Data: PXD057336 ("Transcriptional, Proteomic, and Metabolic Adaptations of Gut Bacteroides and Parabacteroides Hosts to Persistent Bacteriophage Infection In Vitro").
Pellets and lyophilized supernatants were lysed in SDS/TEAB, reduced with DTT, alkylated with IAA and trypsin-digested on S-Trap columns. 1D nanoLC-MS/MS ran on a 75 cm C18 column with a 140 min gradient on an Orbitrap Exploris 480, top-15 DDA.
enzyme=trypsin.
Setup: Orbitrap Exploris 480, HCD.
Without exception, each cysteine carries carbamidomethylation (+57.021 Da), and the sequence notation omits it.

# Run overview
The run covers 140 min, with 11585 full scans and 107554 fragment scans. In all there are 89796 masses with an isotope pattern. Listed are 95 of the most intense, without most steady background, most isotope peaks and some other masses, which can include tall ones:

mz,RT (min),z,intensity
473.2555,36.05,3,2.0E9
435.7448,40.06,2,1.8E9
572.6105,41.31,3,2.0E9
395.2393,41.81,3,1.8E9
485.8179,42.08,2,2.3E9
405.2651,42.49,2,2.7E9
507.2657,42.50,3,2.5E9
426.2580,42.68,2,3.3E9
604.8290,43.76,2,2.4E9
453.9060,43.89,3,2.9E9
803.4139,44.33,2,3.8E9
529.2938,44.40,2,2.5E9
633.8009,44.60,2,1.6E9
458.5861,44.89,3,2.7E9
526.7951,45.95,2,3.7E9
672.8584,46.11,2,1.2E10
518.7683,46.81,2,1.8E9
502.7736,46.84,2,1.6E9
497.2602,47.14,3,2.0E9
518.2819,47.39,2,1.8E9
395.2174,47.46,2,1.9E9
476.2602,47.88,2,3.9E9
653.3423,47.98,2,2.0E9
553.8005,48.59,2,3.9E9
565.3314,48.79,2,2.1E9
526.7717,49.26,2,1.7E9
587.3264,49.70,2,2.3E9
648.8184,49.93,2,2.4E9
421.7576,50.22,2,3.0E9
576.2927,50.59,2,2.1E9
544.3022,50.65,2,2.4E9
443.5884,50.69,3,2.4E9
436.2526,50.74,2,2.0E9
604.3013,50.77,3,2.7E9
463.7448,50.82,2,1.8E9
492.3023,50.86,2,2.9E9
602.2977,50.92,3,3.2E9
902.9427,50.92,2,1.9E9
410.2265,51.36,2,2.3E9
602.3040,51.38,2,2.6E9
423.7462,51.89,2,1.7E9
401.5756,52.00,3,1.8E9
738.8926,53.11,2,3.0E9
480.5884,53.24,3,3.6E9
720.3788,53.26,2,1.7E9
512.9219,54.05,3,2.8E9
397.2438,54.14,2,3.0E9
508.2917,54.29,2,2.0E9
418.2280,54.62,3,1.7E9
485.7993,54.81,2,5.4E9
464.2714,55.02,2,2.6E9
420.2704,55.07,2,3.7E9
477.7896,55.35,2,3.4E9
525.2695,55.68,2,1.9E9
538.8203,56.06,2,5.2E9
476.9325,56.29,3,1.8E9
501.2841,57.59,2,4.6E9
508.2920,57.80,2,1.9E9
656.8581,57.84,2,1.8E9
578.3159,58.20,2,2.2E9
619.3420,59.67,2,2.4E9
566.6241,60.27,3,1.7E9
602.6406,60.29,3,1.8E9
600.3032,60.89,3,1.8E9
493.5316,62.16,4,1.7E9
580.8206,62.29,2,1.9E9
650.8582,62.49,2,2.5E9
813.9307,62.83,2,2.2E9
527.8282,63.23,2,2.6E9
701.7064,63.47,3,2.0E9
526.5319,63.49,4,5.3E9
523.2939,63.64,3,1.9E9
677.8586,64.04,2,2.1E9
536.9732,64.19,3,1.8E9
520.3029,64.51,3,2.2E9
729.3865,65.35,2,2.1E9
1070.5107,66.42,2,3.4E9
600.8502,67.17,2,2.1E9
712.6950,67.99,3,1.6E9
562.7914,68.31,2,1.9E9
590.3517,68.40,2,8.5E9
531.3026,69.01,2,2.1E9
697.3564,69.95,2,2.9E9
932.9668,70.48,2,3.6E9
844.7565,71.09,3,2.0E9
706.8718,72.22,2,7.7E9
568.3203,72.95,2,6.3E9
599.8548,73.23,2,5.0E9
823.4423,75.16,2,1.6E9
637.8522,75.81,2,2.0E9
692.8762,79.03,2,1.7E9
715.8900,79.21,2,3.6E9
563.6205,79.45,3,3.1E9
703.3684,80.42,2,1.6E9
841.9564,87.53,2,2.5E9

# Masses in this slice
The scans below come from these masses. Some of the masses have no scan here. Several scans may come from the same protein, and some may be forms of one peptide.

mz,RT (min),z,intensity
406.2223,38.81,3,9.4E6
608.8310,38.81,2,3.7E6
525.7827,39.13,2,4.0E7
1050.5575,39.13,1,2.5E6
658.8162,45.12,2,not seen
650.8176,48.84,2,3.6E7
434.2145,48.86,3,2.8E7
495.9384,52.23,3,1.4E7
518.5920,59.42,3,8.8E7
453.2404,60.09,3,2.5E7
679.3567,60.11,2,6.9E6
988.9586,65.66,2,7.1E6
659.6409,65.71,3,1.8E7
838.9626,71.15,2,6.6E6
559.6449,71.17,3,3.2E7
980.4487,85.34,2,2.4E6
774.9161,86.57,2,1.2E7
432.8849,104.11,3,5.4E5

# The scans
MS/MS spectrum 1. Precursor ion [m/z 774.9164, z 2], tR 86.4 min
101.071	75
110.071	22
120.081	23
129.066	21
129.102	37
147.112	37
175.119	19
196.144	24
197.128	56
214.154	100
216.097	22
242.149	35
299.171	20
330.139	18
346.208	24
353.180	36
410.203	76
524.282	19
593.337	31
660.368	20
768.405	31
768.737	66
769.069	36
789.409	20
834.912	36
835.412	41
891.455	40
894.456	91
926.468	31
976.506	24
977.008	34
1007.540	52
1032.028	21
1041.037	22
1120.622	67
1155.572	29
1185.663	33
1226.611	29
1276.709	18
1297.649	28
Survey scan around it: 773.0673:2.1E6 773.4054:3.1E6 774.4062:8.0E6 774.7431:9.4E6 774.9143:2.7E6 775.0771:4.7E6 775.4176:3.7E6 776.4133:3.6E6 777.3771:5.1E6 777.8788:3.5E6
Marked peaks: y1 +K (147.112) | y8 (894.456) | y9 +L (1007.540) | y10 +L (1120.622) | y12 +GV (1276.709) | b4 (330.139) | y1-H2O (129.102) | b6-H2O (524.282) | imm Q (101.071) | imm F (120.081)
Sequence: GSQGVLLGVDSEFIK
Posterior probability: 0.90
From: chorismate mutase (DWW10_08680, A0A412YDV1, Bacteroides intestinalis)
Further peaks fit a co-eluting peptide: QIQGLIEELAATQHEAGSVAQK (3+, m/z 774.41): b2 (242.149) | y3 (346.208) | y7 (660.368) | y8 (789.409) | y9 (926.468) | y11 (1155.572) | y12 (1226.611) | y13 (1297.649)

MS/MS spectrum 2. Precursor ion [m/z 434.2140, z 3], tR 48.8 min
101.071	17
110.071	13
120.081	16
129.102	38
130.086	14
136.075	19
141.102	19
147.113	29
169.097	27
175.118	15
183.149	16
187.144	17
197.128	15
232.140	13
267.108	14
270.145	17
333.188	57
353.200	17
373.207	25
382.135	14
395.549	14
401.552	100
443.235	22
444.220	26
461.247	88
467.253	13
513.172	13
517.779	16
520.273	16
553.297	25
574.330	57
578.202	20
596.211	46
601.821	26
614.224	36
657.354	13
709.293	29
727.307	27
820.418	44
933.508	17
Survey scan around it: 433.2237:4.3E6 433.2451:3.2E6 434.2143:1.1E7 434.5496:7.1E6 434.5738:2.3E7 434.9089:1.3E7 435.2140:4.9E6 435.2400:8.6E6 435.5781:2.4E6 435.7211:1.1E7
Marked peaks: y1 +R (175.118) | y2 +G (232.140) | y3 +T (333.188) | y4 +Q (461.247) | y5 +L (574.330) | b2 +EH (267.108) | b3 +D (382.135) | b4 +M (513.172) | b5 +T (614.224) | b6 +I (727.307) | y4-H2O (443.235) | y4-NH3 (444.220) | b5-H2O (596.211) | b6-H2O (709.293) | imm Q (101.071) | imm H (110.071)
Sequence: EHDMTILQTGR
Posterior probability: 0.99
From: chorismate mutase (DWW10_08680, A0A412YDV1, Bacteroides intestinalis)

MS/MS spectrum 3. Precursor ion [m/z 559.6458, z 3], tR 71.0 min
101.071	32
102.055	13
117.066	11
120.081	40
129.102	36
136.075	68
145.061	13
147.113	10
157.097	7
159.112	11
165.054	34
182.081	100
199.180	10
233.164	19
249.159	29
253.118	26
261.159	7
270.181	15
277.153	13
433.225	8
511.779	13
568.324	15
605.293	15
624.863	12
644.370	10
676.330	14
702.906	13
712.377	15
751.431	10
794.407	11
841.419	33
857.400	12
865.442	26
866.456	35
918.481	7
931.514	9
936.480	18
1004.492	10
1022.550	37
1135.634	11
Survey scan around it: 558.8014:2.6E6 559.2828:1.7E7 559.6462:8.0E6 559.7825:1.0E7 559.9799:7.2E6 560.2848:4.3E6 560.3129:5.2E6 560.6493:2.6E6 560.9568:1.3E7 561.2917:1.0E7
Compared with scan 1, the neutral mass is about 128.10 Da heavier. Recurring here: that scan's y1. Moved by the same mass: that scan's y8 to 1022.550 (y9 here), y9 to 1135.634 (y10 here).
Marked peaks: y1 +K (147.113) | y6 (751.431) | y7 +D (866.456) | y9 +GV (1022.550) | y9++ (511.779) | y10 +L (1135.634) | y10++ (568.324) | y11++ +L (624.863) | y13++ +GV (702.906) | b2 +GS (145.061) | y1-H2O (129.102) | a2 (117.066) | internal-GVL (270.181) | imm Q (101.071) | imm E (102.055) | imm F (120.081)
Sequence: GSQGVLLGVDSEFIKK
Posterior probability: 0.99
From: chorismate mutase (DWW10_08680, A0A412YDV1, Bacteroides intestinalis)
Further peaks fit a co-eluting peptide: FLKEFEAAY (2+, m/z 559.28): y1 (182.081) | y2 (253.118) | b2 (261.159) | b6 (794.407) | y7 (857.400) | b7 (865.442) | b8 (936.480)

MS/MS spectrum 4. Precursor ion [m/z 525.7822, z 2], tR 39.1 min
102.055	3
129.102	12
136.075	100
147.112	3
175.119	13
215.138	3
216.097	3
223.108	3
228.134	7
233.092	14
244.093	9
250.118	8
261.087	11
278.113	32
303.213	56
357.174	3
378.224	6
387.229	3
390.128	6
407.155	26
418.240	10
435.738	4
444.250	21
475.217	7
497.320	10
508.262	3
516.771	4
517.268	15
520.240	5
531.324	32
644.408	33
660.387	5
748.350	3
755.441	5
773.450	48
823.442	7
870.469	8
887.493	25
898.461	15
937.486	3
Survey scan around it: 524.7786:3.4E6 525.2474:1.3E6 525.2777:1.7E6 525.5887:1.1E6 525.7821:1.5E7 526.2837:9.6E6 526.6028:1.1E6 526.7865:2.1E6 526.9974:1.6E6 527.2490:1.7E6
Marked peaks: y1 +R (175.119) | y2 +K (303.213) | y3 +D (418.240) | y4 +L (531.324) | y5 +I (644.408) | y6 +E (773.450) | y6++ (387.229) | y7 +N (887.493) | y7++ (444.250) | b2 +YN (278.113) | b3 +E (407.155) | b4 +I (520.240) | b6 +LD (748.350) | y6-H2O (755.441) | y6-H2O++ (378.224) | y7-NH3 (870.469) | y7-NH3++ (435.738) | b2-NH3 (261.087) | b3-NH3 (390.128) | a2 (250.118) | precursor-H2O++ (516.771) | precursor-NH3++ (517.268) | internal-NE-CO (216.097) | internal-NE (244.093) | internal-NEI (357.174) | imm E (102.055) | imm Y (136.075)
Sequence: YNEILDKR
Posterior probability: 0.99
From: chorismate mutase (DWW10_08680, A0A412YDV1, Bacteroides intestinalis)

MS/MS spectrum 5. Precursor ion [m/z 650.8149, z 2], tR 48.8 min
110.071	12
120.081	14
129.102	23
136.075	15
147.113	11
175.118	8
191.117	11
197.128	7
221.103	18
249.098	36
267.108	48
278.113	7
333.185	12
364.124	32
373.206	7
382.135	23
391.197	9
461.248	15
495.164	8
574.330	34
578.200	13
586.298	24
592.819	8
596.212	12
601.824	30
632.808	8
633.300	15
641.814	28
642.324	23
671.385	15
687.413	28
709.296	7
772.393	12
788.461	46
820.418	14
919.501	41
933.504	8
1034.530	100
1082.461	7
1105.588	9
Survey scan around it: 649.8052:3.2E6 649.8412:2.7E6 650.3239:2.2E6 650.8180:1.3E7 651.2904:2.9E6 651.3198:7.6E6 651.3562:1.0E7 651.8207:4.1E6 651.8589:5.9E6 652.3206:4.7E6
The same neutral mass as scan 2, in a different charge state and at about the same time. Shared peaks include that scan's b2, b3, y1, y3, y4 and y5.
Marked peaks: y1 +R (175.118) | y3 +TG (333.185) | y4 +Q (461.248) | y5 +L (574.330) | y6 +I (687.413) | y7 +T (788.461) | y8 +M (919.501) | y9 +D (1034.530) | y10++ +H (586.298) | b2 +EH (267.108) | b3 +D (382.135) | b2-H2O (249.098) | b3-H2O (364.124) | b4-H2O (495.164) | b5-H2O (596.212) | b6-H2O (709.296) | precursor-H2O++ (641.814) | imm H (110.071)
Sequence: EHDMTILQTGR
Posterior probability: 0.90
From: chorismate mutase (DWW10_08680, A0A412YDV1, Bacteroides intestinalis)

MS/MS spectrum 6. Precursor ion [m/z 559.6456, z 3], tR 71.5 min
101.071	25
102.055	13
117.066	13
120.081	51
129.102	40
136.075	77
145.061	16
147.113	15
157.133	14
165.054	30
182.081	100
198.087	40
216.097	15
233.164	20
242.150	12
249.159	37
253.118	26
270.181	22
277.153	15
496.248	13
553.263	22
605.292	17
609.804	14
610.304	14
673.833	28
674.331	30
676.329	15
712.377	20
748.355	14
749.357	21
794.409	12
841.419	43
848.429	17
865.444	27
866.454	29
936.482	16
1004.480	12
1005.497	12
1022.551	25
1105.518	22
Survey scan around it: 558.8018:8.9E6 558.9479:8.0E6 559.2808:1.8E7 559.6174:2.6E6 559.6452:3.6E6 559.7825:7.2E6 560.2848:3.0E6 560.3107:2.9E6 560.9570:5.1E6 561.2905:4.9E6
Same precursor as scan 3 and at about the same time. Shared peaks include that scan's b2, y1, y7 and y9.
Marked peaks: y1 +K (147.113) | y7 (866.454) | y9 +GV (1022.551) | b2 +GS (145.061) | y1-H2O (129.102) | a2 (117.066) | imm Q (101.071) | imm E (102.055) | imm F (120.081)
Sequence: GSQGVLLGVDSEFIKK
Posterior probability: 0.90
From: chorismate mutase (DWW10_08680, A0A412YDV1, Bacteroides intestinalis)

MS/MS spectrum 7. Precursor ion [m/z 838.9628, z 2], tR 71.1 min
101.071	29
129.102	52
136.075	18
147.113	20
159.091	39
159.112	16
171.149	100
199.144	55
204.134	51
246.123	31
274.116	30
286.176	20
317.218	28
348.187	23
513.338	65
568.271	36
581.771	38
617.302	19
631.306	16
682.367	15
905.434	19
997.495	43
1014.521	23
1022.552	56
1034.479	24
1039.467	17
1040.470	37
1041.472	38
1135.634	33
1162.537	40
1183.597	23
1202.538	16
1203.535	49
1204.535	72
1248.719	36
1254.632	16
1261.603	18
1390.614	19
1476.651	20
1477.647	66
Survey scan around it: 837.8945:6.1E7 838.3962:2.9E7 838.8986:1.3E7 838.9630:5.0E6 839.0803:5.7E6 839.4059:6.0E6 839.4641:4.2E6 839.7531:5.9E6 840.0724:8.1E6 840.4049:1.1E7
The same neutral mass as scan 3, in a different charge state and at about the same time. The peaks in common include that scan's y1, y9 and y10.
Marked peaks: y1 +K (147.113) | y9 (1022.552) | y10 +L (1135.634) | y11 +L (1248.719) | y1-H2O (129.102) | imm Q (101.071)
Sequence: GSQGVLLGVDSEFIKK
Posterior probability: 0.90
From: chorismate mutase (DWW10_08680, A0A412YDV1, Bacteroides intestinalis)
Further peaks fit a co-eluting peptide: VVSWYDNEIGYSNK (2+, m/z 837.39): b2 (199.144) | b3 (286.176) | y3 (348.187) | y5 (568.271) | y9 (1039.467) | y10 (1202.538)

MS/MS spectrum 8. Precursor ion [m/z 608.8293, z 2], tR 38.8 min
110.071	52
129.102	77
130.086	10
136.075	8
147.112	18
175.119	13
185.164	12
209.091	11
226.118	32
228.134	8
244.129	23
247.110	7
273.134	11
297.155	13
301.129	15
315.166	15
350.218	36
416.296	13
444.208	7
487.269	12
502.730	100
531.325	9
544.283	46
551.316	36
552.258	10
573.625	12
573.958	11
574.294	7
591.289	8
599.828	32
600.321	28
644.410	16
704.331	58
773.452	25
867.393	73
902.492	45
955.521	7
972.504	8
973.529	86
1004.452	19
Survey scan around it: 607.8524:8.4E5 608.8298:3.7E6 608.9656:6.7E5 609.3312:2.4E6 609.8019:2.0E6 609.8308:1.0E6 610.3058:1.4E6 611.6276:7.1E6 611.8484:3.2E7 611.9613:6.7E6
Marked peaks: y1 +K (147.112) | y3 +RL (416.296) | y4 +D (531.325) | y5 +L (644.410) | y6 +E (773.452) | y7 +E (902.492) | y8 +A (973.529) | y8++ (487.269) | y9++ +K (551.316) | b2 +DK (244.129) | b3 +A (315.166) | b4 +E (444.208) | y1-H2O (129.102) | y1-NH3 (130.086) | y8-H2O (955.521) | b2-H2O (226.118) | b3-H2O (297.155) | precursor-H2O++ (599.828) | precursor-NH3++ (600.321)
Sequence: DKAEELDRLK
Posterior probability: 0.99
From: histidine kinase (GAN93_12320, A0A412GGL5, Bacteroides thetaiotaomicron)

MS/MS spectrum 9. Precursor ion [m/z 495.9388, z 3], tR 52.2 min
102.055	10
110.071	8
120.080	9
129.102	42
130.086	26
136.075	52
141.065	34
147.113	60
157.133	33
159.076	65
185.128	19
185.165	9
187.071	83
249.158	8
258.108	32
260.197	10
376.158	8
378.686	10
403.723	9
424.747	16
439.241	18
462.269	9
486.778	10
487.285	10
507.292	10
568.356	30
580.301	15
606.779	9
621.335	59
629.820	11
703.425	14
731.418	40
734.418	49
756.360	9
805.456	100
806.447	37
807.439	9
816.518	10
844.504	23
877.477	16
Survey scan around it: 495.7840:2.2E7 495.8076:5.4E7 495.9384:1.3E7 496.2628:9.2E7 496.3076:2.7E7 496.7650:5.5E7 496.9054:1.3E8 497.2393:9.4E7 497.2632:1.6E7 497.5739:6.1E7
Marked peaks: nothing assigned
Sequence: no confident match
Some peaks fit a peptide that may have been co-isolated: GEALNNFVK (2+, m/z 496.26): y1 (147.113) | b2 (187.071) | b3 (258.108) | y4 (507.292) | y5 (621.335) | y6 (734.418) | y7 (805.456)

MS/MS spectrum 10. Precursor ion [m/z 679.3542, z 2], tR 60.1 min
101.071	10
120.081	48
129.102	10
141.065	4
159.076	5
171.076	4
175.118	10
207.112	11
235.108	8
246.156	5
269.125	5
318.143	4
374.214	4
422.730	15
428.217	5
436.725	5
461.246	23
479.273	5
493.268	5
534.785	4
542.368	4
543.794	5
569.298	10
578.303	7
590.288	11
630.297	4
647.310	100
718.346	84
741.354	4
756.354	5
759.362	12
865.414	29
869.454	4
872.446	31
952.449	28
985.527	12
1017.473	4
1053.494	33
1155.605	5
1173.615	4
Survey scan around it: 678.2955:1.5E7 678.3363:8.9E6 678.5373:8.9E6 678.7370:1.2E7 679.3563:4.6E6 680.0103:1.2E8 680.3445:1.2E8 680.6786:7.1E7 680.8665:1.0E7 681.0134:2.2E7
Marked peaks: y1 +R (175.118) | y6 (756.354) | y7 +I (869.454) | imm F (120.081)
Sequence: VFELIHEESVR
Posterior probability: 0.65
Alternative assignments: ANPM(ox)TPRLSQAR (prob. 0.20)
More than one peptide fits the precursor and some of the fragments.
From: chorismate mutase (DWW10_08680, A0A412YDV1, Bacteroides intestinalis), if the peptide is right

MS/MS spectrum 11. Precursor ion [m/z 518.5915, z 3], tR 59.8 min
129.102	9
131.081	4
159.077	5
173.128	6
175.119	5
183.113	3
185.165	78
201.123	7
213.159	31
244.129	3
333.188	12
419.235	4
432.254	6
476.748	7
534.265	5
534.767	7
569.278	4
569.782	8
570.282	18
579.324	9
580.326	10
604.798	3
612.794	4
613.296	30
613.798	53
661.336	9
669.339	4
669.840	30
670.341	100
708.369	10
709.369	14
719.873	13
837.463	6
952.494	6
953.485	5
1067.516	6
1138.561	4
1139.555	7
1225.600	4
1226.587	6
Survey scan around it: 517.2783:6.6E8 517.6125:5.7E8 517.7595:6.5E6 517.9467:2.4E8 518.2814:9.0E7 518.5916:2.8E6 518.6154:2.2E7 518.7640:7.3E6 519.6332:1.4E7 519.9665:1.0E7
Marked peaks: nothing assigned
Sequence: no peptide assigned

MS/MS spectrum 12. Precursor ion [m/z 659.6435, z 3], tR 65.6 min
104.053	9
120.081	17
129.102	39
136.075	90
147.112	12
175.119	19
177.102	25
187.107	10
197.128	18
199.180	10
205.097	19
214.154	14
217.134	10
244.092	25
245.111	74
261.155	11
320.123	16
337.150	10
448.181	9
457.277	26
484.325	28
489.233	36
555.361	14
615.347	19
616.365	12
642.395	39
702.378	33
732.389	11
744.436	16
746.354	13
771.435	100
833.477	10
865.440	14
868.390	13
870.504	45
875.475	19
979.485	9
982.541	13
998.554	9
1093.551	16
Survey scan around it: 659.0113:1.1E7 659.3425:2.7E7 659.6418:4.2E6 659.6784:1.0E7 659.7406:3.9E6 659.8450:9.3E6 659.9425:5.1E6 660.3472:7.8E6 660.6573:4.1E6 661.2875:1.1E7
Marked peaks: y1 +R (175.119) | y6 (744.436) | y7 +M (875.475) | y12++ (746.354) | y14++ +DE (868.390) | a2 (214.154) | imm M (104.053)
Sequence: QIDECDNNLMQELAKR
Posterior probability: 0.90
From: chorismate mutase (DWW10_08680, A0A412YDV1, Bacteroides intestinalis)
Further peaks fit a co-eluting peptide: LKDVLTYYNYSGTPVNK (3+, m/z 659.01): y1 (147.112) | y2 (261.155) | y4 (457.277) | y6 (615.347) | y7 (702.378) | b7 (833.477) | y8 (865.440) | y9 (979.485)

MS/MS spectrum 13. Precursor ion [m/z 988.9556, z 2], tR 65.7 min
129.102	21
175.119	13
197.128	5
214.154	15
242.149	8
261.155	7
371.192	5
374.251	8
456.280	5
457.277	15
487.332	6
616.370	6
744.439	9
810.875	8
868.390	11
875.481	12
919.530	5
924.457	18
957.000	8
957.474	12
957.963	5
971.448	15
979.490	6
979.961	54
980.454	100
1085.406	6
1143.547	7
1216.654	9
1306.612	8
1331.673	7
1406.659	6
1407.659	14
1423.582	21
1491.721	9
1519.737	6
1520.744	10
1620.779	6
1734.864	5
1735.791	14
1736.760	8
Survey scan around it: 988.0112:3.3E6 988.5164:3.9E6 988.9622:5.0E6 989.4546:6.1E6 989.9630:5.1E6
The same neutral mass as scan 12, at another charge and at about the same time. The peaks in common include that scan's y1, y6, y7 and y14++.
Marked peaks: y1 +R (175.119) | y3 +AK (374.251) | y4 +L (487.332) | y5 +E (616.370) | y6 +Q (744.439) | y7 +M (875.481) | y10 +NNL (1216.654) | y11 +D (1331.673) | y12 +C (1491.721) | y13 +E (1620.779) | y13++ (810.875) | y14 +D (1735.791) | y14++ (868.390) | b2 +QI (242.149) | b9-NH3 (1085.406) | a2 (214.154) | precursor-H2O++ (979.961) | precursor-NH3++ (980.454) | internal-QEL (371.192)
Sequence: QIDECDNNLMQELAKR
Posterior probability: 0.99
From: chorismate mutase (DWW10_08680, A0A412YDV1, Bacteroides intestinalis)
Further peaks fit a co-eluting peptide: LKDVLTYYNYSGTPVNK (2+, m/z 988.01): y2 (261.155) | b4 (456.280) | y4 (457.277) | y9 (979.490) | y12 (1406.659) | y13 (1519.737)

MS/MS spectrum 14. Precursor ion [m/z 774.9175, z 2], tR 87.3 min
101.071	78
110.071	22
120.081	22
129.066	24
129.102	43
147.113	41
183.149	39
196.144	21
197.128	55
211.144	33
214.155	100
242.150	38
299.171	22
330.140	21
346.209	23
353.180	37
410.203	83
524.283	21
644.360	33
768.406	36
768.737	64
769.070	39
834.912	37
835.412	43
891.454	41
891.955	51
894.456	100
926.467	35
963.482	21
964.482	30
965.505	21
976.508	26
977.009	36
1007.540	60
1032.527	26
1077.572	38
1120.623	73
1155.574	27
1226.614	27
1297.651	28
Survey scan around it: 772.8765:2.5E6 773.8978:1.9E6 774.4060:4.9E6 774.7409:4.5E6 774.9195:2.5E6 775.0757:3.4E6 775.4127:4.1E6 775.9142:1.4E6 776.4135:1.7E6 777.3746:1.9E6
Same precursor as scan 1. Shared peaks include scan 1's b4, y1, y8, y9 and y10.
Marked peaks: y1 +K (147.113) | y8 (894.456) | y9 +L (1007.540) | y10 +L (1120.623) | b4 (330.140) | y1-H2O (129.102) | b6-H2O (524.283) | imm Q (101.071) | imm F (120.081)
Sequence: GSQGVLLGVDSEFIK
Posterior probability: 0.90
From: chorismate mutase (DWW10_08680, A0A412YDV1, Bacteroides intestinalis)
Further peaks fit a co-eluting peptide: QIQGLIEELAATQHEAGSVAQK (3+, m/z 774.40): b2 (242.150) | y3 (346.209) | y9 (926.467) | y11 (1155.574) | y12 (1226.614) | y13 (1297.651)

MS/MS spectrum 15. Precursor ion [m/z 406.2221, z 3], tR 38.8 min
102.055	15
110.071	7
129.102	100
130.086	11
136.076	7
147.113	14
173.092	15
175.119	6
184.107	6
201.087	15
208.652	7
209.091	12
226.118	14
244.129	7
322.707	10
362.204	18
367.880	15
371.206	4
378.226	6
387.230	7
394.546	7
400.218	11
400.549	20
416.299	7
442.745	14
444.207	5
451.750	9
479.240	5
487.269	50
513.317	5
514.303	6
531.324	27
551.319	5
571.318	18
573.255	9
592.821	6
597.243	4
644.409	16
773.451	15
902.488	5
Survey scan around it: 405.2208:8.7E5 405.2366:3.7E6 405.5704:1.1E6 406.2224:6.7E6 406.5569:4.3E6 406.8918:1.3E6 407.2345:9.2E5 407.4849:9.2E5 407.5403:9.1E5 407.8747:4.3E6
Same neutral mass as scan 8, at another charge and at about the same time. Shared peaks include scan 8's y1, y3, y4, y5, y6, y7, y8++ and y9++.
Marked peaks: y1 +K (147.113) | y3 +RL (416.299) | y3++ (208.652) | y4 +D (531.324) | y5 +L (644.409) | y5++ (322.707) | y6 +E (773.451) | y6++ (387.230) | y7 +E (902.488) | y7++ (451.750) | y8++ +A (487.269) | y9++ +K (551.319) | y9+++ (367.880) | b2 +DK (244.129) | b4 +AE (444.207) | b5 +E (573.255) | b8++ +LDR (479.240) | y1-H2O (129.102) | y1-NH3 (130.086) | y4-H2O (513.317) | y4-NH3 (514.303) | y6-H2O++ (378.226) | y7-H2O++ (442.745) | b2-H2O (226.118) | precursor-H2O+++ (400.218) | precursor-NH3+++ (400.549) | internal-AE-CO (173.092) | internal-AE (201.087) | imm E (102.055)
Sequence: DKAEELDRLK
Posterior probability: 0.99
From: histidine kinase (GAN93_12320, A0A412GGL5, Bacteroides thetaiotaomicron)

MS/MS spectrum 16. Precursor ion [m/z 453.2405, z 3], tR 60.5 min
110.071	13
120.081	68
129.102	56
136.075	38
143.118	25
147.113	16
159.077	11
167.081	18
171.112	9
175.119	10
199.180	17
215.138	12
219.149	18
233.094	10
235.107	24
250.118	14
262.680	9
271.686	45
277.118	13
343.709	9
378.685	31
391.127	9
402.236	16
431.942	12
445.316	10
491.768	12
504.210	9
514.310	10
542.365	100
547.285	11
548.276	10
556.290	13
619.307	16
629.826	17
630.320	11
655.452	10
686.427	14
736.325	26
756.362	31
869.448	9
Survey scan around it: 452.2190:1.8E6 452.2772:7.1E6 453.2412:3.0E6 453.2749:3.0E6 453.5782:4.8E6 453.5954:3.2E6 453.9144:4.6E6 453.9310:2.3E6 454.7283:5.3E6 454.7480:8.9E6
Marked peaks: y1 +R (175.119) | y5 (619.307) | y6 +H (756.362) | y6++ (378.685) | y7 +I (869.448) | y8++ +L (491.768) | y9++ +E (556.290) | y10++ +F (629.826) | y9-H2O++ (547.285) | a2 (219.149) | imm H (110.071) | imm F (120.081)
Sequence: VFELIHEESVR
Posterior probability: 0.99
From: chorismate mutase (DWW10_08680, A0A412YDV1, Bacteroides intestinalis)
Further peaks fit a co-eluting peptide: NM(ox)EIISIPLKGK (3+, m/z 453.59): y1 (147.113) | b3 (391.127) | y4 (445.316) | b4 (504.210) | y5 (542.365) | y6 (655.452)

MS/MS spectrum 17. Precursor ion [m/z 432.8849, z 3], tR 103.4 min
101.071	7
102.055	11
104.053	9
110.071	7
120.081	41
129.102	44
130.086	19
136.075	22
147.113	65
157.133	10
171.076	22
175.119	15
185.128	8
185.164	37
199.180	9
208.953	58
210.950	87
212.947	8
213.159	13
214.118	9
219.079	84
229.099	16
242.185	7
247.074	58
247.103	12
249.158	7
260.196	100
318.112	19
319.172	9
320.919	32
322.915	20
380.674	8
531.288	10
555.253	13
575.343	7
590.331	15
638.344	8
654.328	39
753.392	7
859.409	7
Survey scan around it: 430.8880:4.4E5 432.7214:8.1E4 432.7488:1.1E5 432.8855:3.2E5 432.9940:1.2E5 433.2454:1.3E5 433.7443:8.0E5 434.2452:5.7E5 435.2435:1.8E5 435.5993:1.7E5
Marked peaks: nothing assigned
Sequence: no confident match

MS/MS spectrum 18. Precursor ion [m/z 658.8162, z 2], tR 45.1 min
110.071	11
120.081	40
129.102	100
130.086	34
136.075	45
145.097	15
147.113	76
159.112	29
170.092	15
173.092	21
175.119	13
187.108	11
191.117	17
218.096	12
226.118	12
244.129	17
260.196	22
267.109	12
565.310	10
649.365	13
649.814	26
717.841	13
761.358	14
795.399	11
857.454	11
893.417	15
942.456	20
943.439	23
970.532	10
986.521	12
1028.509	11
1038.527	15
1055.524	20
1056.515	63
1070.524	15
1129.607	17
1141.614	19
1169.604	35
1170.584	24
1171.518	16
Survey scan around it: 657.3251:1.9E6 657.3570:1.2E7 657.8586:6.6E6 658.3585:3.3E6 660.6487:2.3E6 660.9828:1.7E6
Marked peaks: y1 +R (175.119) | b2 +EH (267.109) | y9-CH4SO (986.521) | precursor-H2O++ (649.814) | imm H (110.071)
Sequence: EHDM(ox)TILQTGR
Posterior probability: 0.55
Alternative assignments: MFDKETYVQR (prob. 0.20)
More than one peptide fits the precursor and some of the fragments.
From: chorismate mutase (DWW10_08680, A0A412YDV1, Bacteroides intestinalis), if the peptide is right

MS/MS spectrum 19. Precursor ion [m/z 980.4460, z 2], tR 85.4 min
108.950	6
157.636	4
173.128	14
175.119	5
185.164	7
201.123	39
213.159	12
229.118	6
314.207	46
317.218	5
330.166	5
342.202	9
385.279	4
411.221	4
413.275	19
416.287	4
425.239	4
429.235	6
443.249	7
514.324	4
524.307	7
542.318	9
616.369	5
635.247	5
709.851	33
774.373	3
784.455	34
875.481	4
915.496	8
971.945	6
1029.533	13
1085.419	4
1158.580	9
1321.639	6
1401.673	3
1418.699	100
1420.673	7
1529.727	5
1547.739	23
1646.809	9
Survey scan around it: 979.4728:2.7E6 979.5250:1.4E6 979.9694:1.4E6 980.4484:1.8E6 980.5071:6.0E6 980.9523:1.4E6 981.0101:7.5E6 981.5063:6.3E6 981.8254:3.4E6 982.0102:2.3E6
Relative to scan 13, this peptide measures about 17.02 Da lighter. The peaks in common include that scan's y1, y5 and y7.
Marked peaks: y1 +R (175.119) | y5 (616.369) | y7 +MQ (875.481) | b9 (1085.419) | precursor-NH3++ (971.945)
Sequence: (pyro)-QIDECDNNLMQELAKR
Posterior probability: 0.60
From: chorismate mutase (DWW10_08680, A0A412YDV1, Bacteroides intestinalis), if the peptide is right
Further peaks fit a co-eluting peptide: TVIVEPYENMPAAEVGLK (2+, m/z 980.51): b2 (201.123) | b3 (314.207) | y3 (317.218) | b4 (413.275) | y4 (416.287) | b5 (542.318) | y8 (784.455) | y9 (915.496) | y10 (1029.533) | y11 (1158.580) | y12 (1321.639) | y13 (1418.699) | y14 (1547.739) | y15 (1646.809)

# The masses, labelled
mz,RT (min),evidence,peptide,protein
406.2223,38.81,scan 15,DKAEELDRLK,histidine kinase (A0A412GGL5)
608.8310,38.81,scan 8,DKAEELDRLK,histidine kinase (A0A412GGL5)
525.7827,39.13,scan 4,YNEILDKR,chorismate mutase (A0A412YDV1)
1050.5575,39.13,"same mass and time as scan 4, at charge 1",YNEILDKR,chorismate mutase (A0A412YDV1)
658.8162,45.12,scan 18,EHDM(ox)TILQTGR (uncertain),"chorismate mutase (A0A412YDV1), if the peptide is right"
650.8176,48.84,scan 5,EHDMTILQTGR,chorismate mutase (A0A412YDV1)
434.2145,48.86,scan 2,EHDMTILQTGR,chorismate mutase (A0A412YDV1)
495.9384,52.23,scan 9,unassigned,-
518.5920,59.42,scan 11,unassigned,-
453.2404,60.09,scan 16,VFELIHEESVR,chorismate mutase (A0A412YDV1)
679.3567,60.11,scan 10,VFELIHEESVR (uncertain),"chorismate mutase (A0A412YDV1), if the peptide is right"
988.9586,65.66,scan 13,QIDECDNNLMQELAKR,chorismate mutase (A0A412YDV1)
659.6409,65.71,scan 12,QIDECDNNLMQELAKR,chorismate mutase (A0A412YDV1)
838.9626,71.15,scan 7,GSQGVLLGVDSEFIKK,chorismate mutase (A0A412YDV1)
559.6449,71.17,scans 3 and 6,GSQGVLLGVDSEFIKK,chorismate mutase (A0A412YDV1)
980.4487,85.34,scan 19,(pyro)-QIDECDNNLMQELAKR (uncertain),"chorismate mutase (A0A412YDV1), if the peptide is right"
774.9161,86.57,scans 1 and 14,GSQGVLLGVDSEFIK,chorismate mutase (A0A412YDV1)
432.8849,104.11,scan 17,unassigned,-

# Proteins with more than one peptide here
- Scans 1, 2, 3, 4, 5, 6, 7, 12, 13, 14 and 16: 6 peptides of chorismate mutase (DWW10_08680, A0A412YDV1, Bacteroides intestinalis). These scans cover residues 274-289 and 302-347 of its 355 residues. Scans 10, 18 and 19 may belong here too.